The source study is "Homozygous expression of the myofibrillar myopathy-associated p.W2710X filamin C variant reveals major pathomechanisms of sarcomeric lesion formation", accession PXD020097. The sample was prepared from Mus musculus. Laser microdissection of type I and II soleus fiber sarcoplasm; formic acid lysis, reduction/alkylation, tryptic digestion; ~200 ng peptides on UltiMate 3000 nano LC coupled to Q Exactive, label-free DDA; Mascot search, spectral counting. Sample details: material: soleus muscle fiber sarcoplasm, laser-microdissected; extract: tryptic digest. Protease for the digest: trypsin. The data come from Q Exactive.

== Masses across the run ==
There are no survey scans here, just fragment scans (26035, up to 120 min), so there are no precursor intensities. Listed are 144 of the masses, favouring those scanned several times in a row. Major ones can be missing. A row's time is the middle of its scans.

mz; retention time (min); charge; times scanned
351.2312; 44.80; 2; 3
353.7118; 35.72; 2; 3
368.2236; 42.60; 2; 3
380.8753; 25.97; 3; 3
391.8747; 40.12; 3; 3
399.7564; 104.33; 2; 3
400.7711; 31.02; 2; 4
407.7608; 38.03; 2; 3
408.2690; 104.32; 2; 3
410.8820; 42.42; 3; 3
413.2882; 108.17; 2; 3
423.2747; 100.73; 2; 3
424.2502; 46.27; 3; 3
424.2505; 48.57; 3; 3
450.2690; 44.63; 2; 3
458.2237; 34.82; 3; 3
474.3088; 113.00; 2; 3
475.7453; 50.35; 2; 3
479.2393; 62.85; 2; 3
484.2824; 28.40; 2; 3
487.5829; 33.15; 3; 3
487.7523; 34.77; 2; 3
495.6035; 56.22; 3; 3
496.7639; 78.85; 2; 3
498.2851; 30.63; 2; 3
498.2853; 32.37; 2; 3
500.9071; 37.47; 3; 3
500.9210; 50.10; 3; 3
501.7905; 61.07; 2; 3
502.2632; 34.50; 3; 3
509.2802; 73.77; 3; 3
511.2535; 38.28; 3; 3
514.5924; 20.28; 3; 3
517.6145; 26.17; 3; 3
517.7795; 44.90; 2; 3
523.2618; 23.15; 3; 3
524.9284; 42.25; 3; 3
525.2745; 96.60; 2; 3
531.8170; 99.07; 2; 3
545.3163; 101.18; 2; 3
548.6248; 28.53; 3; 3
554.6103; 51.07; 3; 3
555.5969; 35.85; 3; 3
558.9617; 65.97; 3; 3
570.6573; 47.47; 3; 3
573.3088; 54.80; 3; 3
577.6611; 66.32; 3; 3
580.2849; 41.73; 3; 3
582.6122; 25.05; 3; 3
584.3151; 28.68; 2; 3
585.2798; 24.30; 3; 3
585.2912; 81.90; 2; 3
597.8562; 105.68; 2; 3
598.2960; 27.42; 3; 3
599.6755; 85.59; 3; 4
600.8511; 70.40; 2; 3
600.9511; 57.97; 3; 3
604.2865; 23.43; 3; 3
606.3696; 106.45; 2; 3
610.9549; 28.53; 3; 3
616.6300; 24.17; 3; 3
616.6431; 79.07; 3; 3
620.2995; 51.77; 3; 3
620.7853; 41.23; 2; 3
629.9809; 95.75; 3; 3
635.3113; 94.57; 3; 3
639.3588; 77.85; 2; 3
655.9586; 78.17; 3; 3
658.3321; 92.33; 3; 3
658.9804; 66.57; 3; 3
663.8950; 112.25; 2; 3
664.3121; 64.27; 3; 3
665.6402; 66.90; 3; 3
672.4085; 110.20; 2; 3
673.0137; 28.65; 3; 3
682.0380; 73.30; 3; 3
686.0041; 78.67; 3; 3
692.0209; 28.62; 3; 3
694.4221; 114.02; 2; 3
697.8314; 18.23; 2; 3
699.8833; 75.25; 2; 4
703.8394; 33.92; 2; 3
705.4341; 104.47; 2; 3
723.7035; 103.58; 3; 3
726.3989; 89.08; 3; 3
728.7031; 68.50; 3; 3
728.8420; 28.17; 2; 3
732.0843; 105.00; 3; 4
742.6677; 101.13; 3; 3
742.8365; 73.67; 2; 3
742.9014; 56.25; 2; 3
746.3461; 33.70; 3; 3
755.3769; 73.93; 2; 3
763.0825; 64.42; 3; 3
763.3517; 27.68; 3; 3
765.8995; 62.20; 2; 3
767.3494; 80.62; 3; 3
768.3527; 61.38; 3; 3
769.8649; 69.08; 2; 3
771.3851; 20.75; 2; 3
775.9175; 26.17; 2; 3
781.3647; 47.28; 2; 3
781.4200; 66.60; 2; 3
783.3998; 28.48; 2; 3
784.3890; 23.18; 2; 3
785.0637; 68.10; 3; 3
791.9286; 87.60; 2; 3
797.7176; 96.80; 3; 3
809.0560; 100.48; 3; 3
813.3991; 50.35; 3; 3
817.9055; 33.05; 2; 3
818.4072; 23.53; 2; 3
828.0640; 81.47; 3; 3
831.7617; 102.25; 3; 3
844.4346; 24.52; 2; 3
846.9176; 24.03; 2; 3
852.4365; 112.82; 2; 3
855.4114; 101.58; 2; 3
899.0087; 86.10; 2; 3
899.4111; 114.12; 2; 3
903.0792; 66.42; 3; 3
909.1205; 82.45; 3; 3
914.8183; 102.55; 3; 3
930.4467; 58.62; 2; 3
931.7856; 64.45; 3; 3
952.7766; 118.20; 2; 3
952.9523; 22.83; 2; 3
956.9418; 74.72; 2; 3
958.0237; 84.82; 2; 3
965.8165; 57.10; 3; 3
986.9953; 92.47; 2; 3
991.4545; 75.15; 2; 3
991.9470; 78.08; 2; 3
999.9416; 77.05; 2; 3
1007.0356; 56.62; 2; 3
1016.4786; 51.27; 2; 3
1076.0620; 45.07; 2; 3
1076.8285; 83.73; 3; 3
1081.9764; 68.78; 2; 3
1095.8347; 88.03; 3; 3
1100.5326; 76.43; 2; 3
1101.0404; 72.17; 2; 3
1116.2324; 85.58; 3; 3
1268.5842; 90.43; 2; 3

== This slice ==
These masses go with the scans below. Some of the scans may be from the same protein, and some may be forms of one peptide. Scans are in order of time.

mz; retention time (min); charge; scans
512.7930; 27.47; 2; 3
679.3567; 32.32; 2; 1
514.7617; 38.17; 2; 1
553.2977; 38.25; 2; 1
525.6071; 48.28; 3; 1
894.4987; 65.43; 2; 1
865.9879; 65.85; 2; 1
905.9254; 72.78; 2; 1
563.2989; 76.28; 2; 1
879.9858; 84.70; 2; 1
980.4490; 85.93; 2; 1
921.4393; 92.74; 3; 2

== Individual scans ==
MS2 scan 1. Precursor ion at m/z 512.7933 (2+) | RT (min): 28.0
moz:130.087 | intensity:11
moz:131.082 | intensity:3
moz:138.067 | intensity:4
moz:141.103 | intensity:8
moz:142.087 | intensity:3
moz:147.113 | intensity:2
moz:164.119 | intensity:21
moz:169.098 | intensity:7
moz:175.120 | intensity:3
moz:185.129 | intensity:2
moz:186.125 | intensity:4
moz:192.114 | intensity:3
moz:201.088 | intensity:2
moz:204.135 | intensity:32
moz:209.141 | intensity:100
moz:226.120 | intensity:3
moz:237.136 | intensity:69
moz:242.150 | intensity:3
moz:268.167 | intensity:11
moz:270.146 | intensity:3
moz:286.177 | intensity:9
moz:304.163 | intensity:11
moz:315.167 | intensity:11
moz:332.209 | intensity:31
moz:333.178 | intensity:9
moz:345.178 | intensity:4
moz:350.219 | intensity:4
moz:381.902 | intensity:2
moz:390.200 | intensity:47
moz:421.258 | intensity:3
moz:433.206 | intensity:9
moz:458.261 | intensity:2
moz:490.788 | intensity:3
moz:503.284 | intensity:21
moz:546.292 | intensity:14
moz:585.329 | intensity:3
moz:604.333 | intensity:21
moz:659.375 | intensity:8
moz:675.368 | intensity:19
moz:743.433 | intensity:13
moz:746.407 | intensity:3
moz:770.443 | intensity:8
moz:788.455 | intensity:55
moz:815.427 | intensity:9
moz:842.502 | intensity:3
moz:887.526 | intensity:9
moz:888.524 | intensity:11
Top candidate: HVGVISVEGK
Chance of being right: 0.99
Source protein: Kelch-like protein 8 (Klhl8, P59280)
Labelled peaks: [(209.141, "a2"), (237.136, "b2"), (788.455, "y8"), (204.135, "y2"), (130.087, "y1-NH3"), (315.167, "y3-H2O"), (887.526, "y9"), (333.178, "y3"), (770.443, "y8-H2O"), (186.125, "y2-H2O"), (147.113, "y1")]

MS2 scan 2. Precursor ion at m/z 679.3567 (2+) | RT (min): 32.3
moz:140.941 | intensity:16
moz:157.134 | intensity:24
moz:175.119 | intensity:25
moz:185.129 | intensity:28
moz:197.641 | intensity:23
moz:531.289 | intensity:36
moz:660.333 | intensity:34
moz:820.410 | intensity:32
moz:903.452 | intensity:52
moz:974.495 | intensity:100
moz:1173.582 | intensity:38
Top candidate: AIAQASK(+27.99)EAGVER
Chance of being right: 0.85
Not ruled out: AIAQAS(+27.99)KEAGVER (0.05)
The site of the modification is ambiguous.
Source protein: NADH dehydrogenase [ubiquinone] 1 alpha subcomplex subunit 9, mitochondrial (Ndufa9, Q9DC69)
Labelled peaks under the best match: [(974.495, "y9"), (903.452, "y8"), (1173.582, "y11"), (531.289, "y5"), (660.333, "y6"), (185.129, "b2"), (175.119, "y1"), (157.134, "a2")]

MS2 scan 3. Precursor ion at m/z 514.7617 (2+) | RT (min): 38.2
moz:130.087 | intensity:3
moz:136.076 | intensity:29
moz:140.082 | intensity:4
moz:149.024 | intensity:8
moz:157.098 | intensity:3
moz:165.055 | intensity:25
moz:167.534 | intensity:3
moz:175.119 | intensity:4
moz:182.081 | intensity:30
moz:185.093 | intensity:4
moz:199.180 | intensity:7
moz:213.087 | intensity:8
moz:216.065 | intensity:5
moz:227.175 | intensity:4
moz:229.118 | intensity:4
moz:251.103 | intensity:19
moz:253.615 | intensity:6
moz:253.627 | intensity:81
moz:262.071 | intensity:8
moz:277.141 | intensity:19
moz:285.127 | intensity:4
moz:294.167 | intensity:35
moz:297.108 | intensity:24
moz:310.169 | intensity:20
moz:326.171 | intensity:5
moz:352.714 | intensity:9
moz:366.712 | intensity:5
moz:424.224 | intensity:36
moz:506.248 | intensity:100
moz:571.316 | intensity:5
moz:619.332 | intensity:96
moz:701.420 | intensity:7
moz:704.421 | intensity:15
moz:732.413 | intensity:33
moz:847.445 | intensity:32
Top candidate: HRPDLIDY
Chance of being right: 0.98
Source protein: Alpha-actinin-2 (Actn2, Q9JI91) (or a close relative)
Labelled peaks: [(506.248, "b4"), (619.332, "b5"), (253.627, "b4++"), (424.224, "b7++"), (294.167, "b2"), (732.413, "b6"), (847.445, "b7"), (182.081, "y1"), (136.076, "imm(Y)"), (297.108, "y2"), (310.169, "b5++"), (277.141, "b2-NH3"), (704.421, "a6"), (213.087, "int(PD)"), (199.180, "int(LI-CO)"), (326.171, "int(PDL)"), (366.712, "b6++"), (227.175, "int(LI)"), (185.093, "int(PD-CO)"), (229.118, "int(DL)")]

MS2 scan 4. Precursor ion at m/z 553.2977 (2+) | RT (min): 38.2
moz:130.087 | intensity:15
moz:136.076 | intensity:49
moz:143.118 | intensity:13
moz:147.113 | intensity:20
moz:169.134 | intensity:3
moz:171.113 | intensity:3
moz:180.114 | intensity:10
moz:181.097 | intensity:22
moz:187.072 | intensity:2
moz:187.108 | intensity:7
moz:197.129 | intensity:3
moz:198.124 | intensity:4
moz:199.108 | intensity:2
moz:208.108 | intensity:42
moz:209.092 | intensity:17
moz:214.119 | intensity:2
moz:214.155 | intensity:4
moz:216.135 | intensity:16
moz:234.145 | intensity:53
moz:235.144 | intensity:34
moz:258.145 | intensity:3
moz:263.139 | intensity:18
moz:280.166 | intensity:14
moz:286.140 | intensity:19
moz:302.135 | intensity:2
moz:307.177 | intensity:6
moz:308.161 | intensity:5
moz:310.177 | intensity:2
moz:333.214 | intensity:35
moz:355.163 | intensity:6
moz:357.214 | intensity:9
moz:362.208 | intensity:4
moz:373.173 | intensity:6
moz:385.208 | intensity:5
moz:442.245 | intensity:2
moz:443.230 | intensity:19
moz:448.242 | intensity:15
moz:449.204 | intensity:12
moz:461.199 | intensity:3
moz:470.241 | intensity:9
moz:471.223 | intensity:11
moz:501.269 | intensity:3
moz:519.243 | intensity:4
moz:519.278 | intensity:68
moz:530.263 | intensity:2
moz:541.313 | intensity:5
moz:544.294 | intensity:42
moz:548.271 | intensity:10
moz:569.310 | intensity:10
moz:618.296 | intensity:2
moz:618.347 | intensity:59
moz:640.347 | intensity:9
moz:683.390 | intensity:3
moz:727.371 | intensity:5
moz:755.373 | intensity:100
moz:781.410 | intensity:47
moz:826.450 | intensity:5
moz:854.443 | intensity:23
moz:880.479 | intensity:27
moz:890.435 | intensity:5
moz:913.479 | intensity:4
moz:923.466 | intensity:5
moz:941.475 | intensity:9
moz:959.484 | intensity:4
Top candidate: QPVYVADVSK
Chance of being right: 0.99
Source protein: NADH dehydrogenase [ubiquinone] 1 alpha subcomplex subunit 9, mitochondrial (Ndufa9, Q9DC69)
Labelled peaks: [(755.373, "b7-H2O"), (519.278, "y5"), (618.347, "y6"), (234.145, "y2"), (136.076, "imm(Y)"), (781.410, "y7"), (208.108, "b2-H2O"), (544.294, "prec-H2O++"), (333.214, "y3"), (235.144, "int(VY-CO)"), (880.479, "y8"), (854.443, "b8-H2O"), (147.113, "y1"), (286.140, "int(VAD)"), (263.139, "int(VY)"), (209.092, "b2-NH3"), (216.135, "y2-H2O"), (130.087, "y1-NH3"), (448.242, "y4"), (143.118, "int(VA-CO)"), (449.204, "int(YVAD)"), (471.223, "b4-NH3"), (569.310, "b5-H2O"), (470.241, "b4-H2O"), (941.475, "b9-H2O"), (640.347, "b6-H2O"), (187.108, "int(VS)"), (307.177, "b3-H2O"), (373.173, "int(ADVS)"), (308.161, "b3-NH3"), (385.208, "int(VADV)"), (959.484, "b9"), (362.208, "int(VYV)"), (198.124, "a2"), (501.269, "y5-H2O"), (169.134, "int(PV-CO)"), (171.113, "int(VA)"), (197.129, "int(PV)"), (302.135, "int(DVS)"), (187.072, "int(AD)")]

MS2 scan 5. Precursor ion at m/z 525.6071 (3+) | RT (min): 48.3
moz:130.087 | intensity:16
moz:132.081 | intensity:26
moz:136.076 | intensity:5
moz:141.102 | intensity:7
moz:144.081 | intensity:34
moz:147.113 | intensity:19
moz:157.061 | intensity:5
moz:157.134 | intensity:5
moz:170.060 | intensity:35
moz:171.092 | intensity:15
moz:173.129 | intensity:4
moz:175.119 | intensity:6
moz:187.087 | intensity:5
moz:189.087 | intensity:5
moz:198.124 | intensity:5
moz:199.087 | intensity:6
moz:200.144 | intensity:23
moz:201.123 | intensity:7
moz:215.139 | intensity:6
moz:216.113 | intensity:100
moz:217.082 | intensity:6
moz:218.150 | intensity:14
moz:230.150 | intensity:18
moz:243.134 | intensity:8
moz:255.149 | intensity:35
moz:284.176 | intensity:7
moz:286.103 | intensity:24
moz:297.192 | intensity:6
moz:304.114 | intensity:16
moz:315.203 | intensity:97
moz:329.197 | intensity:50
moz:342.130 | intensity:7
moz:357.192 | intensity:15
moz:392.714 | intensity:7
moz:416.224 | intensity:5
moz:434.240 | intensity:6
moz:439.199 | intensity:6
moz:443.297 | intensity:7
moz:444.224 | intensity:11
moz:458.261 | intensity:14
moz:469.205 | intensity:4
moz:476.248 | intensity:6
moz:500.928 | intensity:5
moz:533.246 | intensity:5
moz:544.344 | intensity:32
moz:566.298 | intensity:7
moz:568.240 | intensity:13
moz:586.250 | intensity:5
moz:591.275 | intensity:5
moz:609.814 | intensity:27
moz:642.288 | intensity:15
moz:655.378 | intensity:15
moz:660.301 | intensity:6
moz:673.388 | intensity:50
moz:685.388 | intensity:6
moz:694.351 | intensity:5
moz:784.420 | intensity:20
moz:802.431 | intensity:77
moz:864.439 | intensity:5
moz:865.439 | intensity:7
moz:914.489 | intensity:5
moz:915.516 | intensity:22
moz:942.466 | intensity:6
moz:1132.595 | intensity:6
Top candidate: (+57.02)-WLSSEIEETKPAK
Chance of being right: 0.70
Source protein: NADH dehydrogenase [ubiquinone] 1 alpha subcomplex subunit 9, mitochondrial (Ndufa9, Q9DC69), if the peptide is right
Labelled peaks: [(216.113, "a1"), (315.203, "y3"), (802.431, "y7"), (329.197, "a2"), (673.388, "y6"), (544.344, "y5"), (609.814, "y11++"), (286.103, "int(SSE-H2O)"), (915.516, "y8"), (784.420, "y7-H2O"), (147.113, "y1"), (230.150, "int(TK)"), (304.114, "int(SSE)"), (130.087, "y1-NH3"), (642.288, "b5-H2O"), (357.192, "b2"), (655.378, "y6-H2O"), (458.261, "y8++"), (218.150, "y2"), (444.224, "b3"), (243.134, "int(EI)"), (443.297, "y4"), (201.123, "y2-NH3"), (392.714, "y7-H2O++"), (566.298, "y10++"), (660.301, "b5"), (217.082, "int(SE)"), (215.139, "int(EI-CO)"), (297.192, "y3-H2O"), (189.087, "int(SE-CO)")]

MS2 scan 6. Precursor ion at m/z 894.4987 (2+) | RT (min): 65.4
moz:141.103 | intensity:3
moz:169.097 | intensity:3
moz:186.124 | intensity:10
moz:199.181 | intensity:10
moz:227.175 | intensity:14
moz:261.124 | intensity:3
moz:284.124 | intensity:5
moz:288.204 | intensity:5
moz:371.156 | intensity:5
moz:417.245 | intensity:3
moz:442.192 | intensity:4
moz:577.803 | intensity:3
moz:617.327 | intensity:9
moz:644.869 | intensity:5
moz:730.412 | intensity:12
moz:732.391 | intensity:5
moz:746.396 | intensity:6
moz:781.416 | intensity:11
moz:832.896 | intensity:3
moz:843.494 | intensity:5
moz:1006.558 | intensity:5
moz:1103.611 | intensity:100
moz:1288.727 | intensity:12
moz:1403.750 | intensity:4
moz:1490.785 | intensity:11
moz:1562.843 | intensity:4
Top candidate: ILASDK(+57.02)PYILAEELR
Chance of being right: 0.75
Source protein: Alpha-actinin-2 (Actn2, Q9JI91), if the peptide is right
Labelled peaks: [(1103.611, "y9"), (227.175, "b2"), (730.412, "y6"), (1288.727, "y10"), (1490.785, "y12"), (781.416, "y13++"), (199.181, "a2"), (617.327, "y5"), (1006.558, "y8"), (288.204, "y2"), (644.869, "y10++"), (843.494, "y7"), (1403.750, "y11"), (417.245, "y3"), (261.124, "int(PY)")]

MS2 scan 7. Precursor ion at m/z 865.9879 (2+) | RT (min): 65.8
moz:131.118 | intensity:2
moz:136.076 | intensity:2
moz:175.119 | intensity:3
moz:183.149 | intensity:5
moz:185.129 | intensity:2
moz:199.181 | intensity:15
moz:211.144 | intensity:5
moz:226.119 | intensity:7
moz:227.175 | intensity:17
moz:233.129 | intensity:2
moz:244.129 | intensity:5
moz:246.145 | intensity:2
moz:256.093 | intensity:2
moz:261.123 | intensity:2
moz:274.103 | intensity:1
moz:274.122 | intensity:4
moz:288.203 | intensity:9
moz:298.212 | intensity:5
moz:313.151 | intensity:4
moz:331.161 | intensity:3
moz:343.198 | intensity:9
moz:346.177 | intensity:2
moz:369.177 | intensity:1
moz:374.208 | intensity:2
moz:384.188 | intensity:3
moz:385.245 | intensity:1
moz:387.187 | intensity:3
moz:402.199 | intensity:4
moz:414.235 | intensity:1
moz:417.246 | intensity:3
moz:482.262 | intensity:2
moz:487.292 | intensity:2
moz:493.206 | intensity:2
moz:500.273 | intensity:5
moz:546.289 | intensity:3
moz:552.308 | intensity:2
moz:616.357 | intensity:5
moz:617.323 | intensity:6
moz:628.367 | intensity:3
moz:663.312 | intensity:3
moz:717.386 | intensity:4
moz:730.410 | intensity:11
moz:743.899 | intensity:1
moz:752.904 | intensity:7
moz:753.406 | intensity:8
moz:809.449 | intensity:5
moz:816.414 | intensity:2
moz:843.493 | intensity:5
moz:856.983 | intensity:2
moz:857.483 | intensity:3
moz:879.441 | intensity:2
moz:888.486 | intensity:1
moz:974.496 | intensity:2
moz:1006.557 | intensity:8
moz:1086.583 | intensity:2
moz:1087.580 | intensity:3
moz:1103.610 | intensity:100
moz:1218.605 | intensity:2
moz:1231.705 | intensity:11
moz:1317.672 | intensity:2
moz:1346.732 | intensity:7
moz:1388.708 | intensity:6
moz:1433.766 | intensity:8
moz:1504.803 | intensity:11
Top candidate: ILASDKPYILAEELR
Chance of being right: 0.99
Source protein: Alpha-actinin-2 (Actn2, Q9JI91)
Labelled peaks: [(1103.610, "y9"), (227.175, "b2"), (199.181, "a2"), (1231.705, "y10"), (730.410, "y6"), (1504.803, "y13"), (288.203, "y2"), (1433.766, "y12"), (1006.557, "y8"), (753.406, "y13++ iso1"), (752.904, "y13++"), (1346.732, "y11"), (617.323, "y5"), (244.129, "int(DK)"), (298.212, "b3"), (843.493, "y7"), (809.449, "y14++"), (500.273, "b5"), (616.357, "y10++"), (313.151, "int(SDK-H2O)"), (717.386, "y12++"), (402.199, "int(ASDK)"), (628.367, "b6"), (387.187, "int(LASD)"), (417.246, "y3"), (175.119, "y1"), (857.483, "prec-NH3++"), (331.161, "int(SDK)"), (546.289, "y4"), (136.076, "imm(Y)"), (261.123, "int(PY)"), (374.208, "int(PYI)"), (256.093, "int(ASD-H2O)"), (482.262, "b5-H2O"), (552.308, "y9++"), (856.983, "prec-H2O++"), (185.129, "int(LA)"), (233.129, "int(PY-CO)"), (1086.583, "y9-NH3"), (487.292, "int(PYIL)"), (385.245, "b4"), (274.103, "int(ASD)"), (888.486, "b8"), (743.899, "y13-H2O++")]

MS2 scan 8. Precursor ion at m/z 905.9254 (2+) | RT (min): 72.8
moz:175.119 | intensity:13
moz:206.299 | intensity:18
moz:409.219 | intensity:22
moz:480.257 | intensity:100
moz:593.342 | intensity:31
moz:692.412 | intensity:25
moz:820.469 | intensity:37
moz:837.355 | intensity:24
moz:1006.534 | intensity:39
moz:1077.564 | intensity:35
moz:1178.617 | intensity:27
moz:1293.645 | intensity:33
Top candidate: ETADTDTAE(+57.02)QVIASFR
Chance of being right: 0.90
Source protein: Alpha-actinin-2 (Actn2, Q9JI91)
Labelled peaks: [(480.257, "y4"), (1006.534, "y8"), (820.469, "y7"), (1077.564, "y9"), (1293.645, "y11"), (593.342, "y5"), (1178.617, "y10"), (692.412, "y6"), (409.219, "y3"), (175.119, "y1")]

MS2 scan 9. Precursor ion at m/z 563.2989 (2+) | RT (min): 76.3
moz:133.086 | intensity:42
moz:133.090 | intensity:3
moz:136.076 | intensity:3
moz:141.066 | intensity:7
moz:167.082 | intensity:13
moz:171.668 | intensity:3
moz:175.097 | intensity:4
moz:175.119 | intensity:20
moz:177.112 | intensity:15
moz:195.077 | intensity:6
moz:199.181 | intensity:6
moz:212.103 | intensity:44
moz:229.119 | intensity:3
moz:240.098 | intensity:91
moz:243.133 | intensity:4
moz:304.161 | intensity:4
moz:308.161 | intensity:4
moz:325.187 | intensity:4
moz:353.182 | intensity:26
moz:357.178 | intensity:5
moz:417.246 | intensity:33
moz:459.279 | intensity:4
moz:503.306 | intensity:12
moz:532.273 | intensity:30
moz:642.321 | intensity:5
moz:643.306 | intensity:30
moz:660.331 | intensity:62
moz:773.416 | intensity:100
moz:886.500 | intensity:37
Top candidate: (-17.03)-QLQLQVEER
Chance of being right: 0.50
Labelled peaks: [(773.416, "y6"), (660.331, "y5"), (532.273, "y4"), (643.306, "y5-NH3"), (353.182, "b3"), (175.119, "y1"), (642.321, "y5-H2O"), (357.178, "int(QVE)"), (304.161, "y2"), (325.187, "a3"), (229.119, "int(VE)")]

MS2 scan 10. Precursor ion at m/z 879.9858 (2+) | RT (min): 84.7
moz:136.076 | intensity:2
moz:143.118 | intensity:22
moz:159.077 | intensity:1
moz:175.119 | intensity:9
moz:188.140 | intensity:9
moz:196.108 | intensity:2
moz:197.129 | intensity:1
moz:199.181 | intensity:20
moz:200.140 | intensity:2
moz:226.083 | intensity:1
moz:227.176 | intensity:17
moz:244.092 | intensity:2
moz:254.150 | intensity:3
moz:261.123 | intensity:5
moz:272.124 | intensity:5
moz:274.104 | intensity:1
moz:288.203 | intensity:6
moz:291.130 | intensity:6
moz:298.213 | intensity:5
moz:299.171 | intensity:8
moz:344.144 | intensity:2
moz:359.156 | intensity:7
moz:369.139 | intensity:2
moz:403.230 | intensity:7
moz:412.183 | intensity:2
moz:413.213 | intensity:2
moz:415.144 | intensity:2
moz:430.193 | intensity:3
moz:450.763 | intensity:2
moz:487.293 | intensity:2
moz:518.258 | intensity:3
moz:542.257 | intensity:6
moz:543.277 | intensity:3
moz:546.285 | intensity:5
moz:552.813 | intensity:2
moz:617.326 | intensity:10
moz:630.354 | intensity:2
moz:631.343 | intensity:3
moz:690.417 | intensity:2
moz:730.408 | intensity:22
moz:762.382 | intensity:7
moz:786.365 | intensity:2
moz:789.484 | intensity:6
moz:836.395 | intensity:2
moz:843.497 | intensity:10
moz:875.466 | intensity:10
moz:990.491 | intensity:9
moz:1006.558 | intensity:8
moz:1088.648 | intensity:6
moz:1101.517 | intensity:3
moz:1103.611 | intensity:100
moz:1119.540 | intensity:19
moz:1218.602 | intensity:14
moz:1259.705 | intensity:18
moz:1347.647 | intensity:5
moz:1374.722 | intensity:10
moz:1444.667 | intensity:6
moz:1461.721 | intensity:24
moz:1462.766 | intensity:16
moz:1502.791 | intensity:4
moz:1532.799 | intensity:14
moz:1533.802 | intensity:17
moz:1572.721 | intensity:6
Relative to scan 7, this peptide measures about 28.00 Da heavier. The peaks in common include that scan's y1, y2, y4, y5, y6, y7, y8 and y9. Shifted by that mass, divided by the ion's charge: that scan's y10 to 1259.705, y10++ to 630.354, y11 to 1374.722, y13 to 1532.799.
Top candidate: ILASDK(+27.99)PYILAEELR
Chance of being right: 0.90
Source protein: Alpha-actinin-2 (Actn2, Q9JI91)
Labelled peaks: [(1103.611, "y9"), (730.408, "y6"), (199.181, "a2"), (1259.705, "y10"), (227.176, "b2"), (1533.802, "y13 iso1"), (1532.799, "y13"), (617.326, "y5"), (1374.722, "y11"), (843.497, "y7"), (175.119, "y1"), (1006.558, "y8"), (359.156, "int(SDK(+27.99))"), (288.203, "y2"), (272.124, "int(DK(+27.99))"), (261.123, "int(PY)"), (298.213, "b3"), (546.285, "y4"), (430.193, "int(ASDK(+27.99))"), (254.150, "int(K(+27.99)P)"), (630.354, "y10++"), (136.076, "imm(Y)"), (487.293, "int(PYIL)"), (274.104, "int(ASD)"), (159.077, "int(AS)")]

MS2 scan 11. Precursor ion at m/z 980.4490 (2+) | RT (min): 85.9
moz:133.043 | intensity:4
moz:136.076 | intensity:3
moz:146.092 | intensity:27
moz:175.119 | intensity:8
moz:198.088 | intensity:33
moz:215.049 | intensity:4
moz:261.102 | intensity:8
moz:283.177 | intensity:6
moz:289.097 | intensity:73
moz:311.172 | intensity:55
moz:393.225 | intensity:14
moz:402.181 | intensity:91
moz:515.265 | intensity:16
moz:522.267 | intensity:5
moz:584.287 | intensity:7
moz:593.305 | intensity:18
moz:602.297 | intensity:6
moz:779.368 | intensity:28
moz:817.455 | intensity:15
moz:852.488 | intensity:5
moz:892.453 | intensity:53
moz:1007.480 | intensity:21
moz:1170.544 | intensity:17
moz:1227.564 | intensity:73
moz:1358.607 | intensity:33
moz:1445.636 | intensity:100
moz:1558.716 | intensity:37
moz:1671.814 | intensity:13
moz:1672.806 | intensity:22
Top candidate: (+57.02)-AC(+57.02)LISMGYDLGEAEFAR
Chance of being right: 0.90
Source protein: Alpha-actinin-2 (Actn2, Q9JI91)
Labelled peaks: [(1445.636, "y13"), (402.181, "b3"), (289.097, "b2"), (1227.564, "y11"), (892.453, "y8"), (1558.716, "y14"), (1358.607, "y12"), (779.368, "y7"), (1672.806, "y15 iso1"), (1007.480, "y9"), (593.305, "y5"), (1170.544, "y10"), (515.265, "b4"), (393.225, "y3"), (1671.814, "y15"), (261.102, "a2"), (175.119, "y1"), (584.287, "b5-H2O"), (602.297, "b5"), (522.267, "y4"), (133.043, "imm(C(cam))"), (136.076, "imm(Y)")]

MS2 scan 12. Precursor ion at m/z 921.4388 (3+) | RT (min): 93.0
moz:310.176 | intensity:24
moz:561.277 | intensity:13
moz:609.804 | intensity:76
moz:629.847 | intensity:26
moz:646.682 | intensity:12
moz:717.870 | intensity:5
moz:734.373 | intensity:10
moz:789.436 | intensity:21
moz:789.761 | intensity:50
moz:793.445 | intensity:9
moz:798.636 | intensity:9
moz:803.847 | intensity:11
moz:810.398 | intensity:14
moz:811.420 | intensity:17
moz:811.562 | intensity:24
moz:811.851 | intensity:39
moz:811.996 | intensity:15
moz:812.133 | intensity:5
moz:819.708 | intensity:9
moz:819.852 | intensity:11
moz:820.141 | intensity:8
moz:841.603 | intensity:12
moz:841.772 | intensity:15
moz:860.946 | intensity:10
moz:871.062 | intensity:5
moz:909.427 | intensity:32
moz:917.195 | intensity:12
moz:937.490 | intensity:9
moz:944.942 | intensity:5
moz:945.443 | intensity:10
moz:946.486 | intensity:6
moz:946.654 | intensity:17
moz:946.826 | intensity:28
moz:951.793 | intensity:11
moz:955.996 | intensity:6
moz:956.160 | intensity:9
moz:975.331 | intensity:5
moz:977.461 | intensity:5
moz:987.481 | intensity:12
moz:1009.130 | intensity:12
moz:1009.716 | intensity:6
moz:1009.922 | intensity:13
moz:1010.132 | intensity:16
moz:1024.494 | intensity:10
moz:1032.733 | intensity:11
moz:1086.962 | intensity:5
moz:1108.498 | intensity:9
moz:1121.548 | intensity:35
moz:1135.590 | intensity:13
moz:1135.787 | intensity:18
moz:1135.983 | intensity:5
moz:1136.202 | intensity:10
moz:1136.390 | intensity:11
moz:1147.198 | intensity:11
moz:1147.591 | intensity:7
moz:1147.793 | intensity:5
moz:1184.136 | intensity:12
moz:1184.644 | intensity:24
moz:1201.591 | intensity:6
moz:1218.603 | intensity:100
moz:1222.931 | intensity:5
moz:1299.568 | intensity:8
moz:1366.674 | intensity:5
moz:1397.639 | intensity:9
Top candidate: FSKEEIDQMFAAFPPDVTGNLDYK
Chance of being right: 0.90
Source protein: Myosin regulatory light chain 2, ventricular/cardiac muscle isoform (Myl2, P51667)
Labelled peaks: [(1218.603, "y11"), (609.804, "y11++"), (1121.548, "y10"), (310.176, "y2"), (810.398, "y7"), (561.277, "y10++"), (734.373, "b6"), (1024.494, "y9"), (1108.498, "b9"), (1397.639, "b12"), (977.461, "b8")]

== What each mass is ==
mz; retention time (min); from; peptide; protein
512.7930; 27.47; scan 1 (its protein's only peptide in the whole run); HVGVISVEGK; Klhl8 (rests on one peptide)
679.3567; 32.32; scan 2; AIAQASK(+27.99)EAGVER (site uncertain); Ndufa9
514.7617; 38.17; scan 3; HRPDLIDY; Actn2 (or a close relative)
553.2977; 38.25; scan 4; QPVYVADVSK; Ndufa9
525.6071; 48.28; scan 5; (+57.02)-WLSSEIEETKPAK (uncertain); Ndufa9, if the peptide is right
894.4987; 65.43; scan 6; ILASDK(+57.02)PYILAEELR (uncertain); Actn2, if the peptide is right
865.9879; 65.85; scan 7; ILASDKPYILAEELR; Actn2
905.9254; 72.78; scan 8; ETADTDTAE(+57.02)QVIASFR; Actn2
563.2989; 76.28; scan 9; (-17.03)-QLQLQVEER (uncertain); -
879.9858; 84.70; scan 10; ILASDK(+27.99)PYILAEELR; Actn2
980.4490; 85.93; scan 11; (+57.02)-AC(+57.02)LISMGYDLGEAEFAR; Actn2
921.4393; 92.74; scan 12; FSKEEIDQMFAAFPPDVTGNLDYK; Myl2

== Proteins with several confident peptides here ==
- Scans 2 and 4: 2 peptides of NADH dehydrogenase [ubiquinone] 1 alpha subcomplex subunit 9, mitochondrial (Ndufa9, Q9DC69). These scans cover residues 151-163 and 238-247 of its 377 residues. Scan 5 may belong here too.
- Scans 3, 7, 8, 10 and 11: 4 peptides of Alpha-actinin-2 (Actn2, Q9JI91). These scans cover residues 193-200, 780-796 and 821-851 of its 894 residues. 1 of the peptides could also come from a close relative. Scan 6 may belong here too.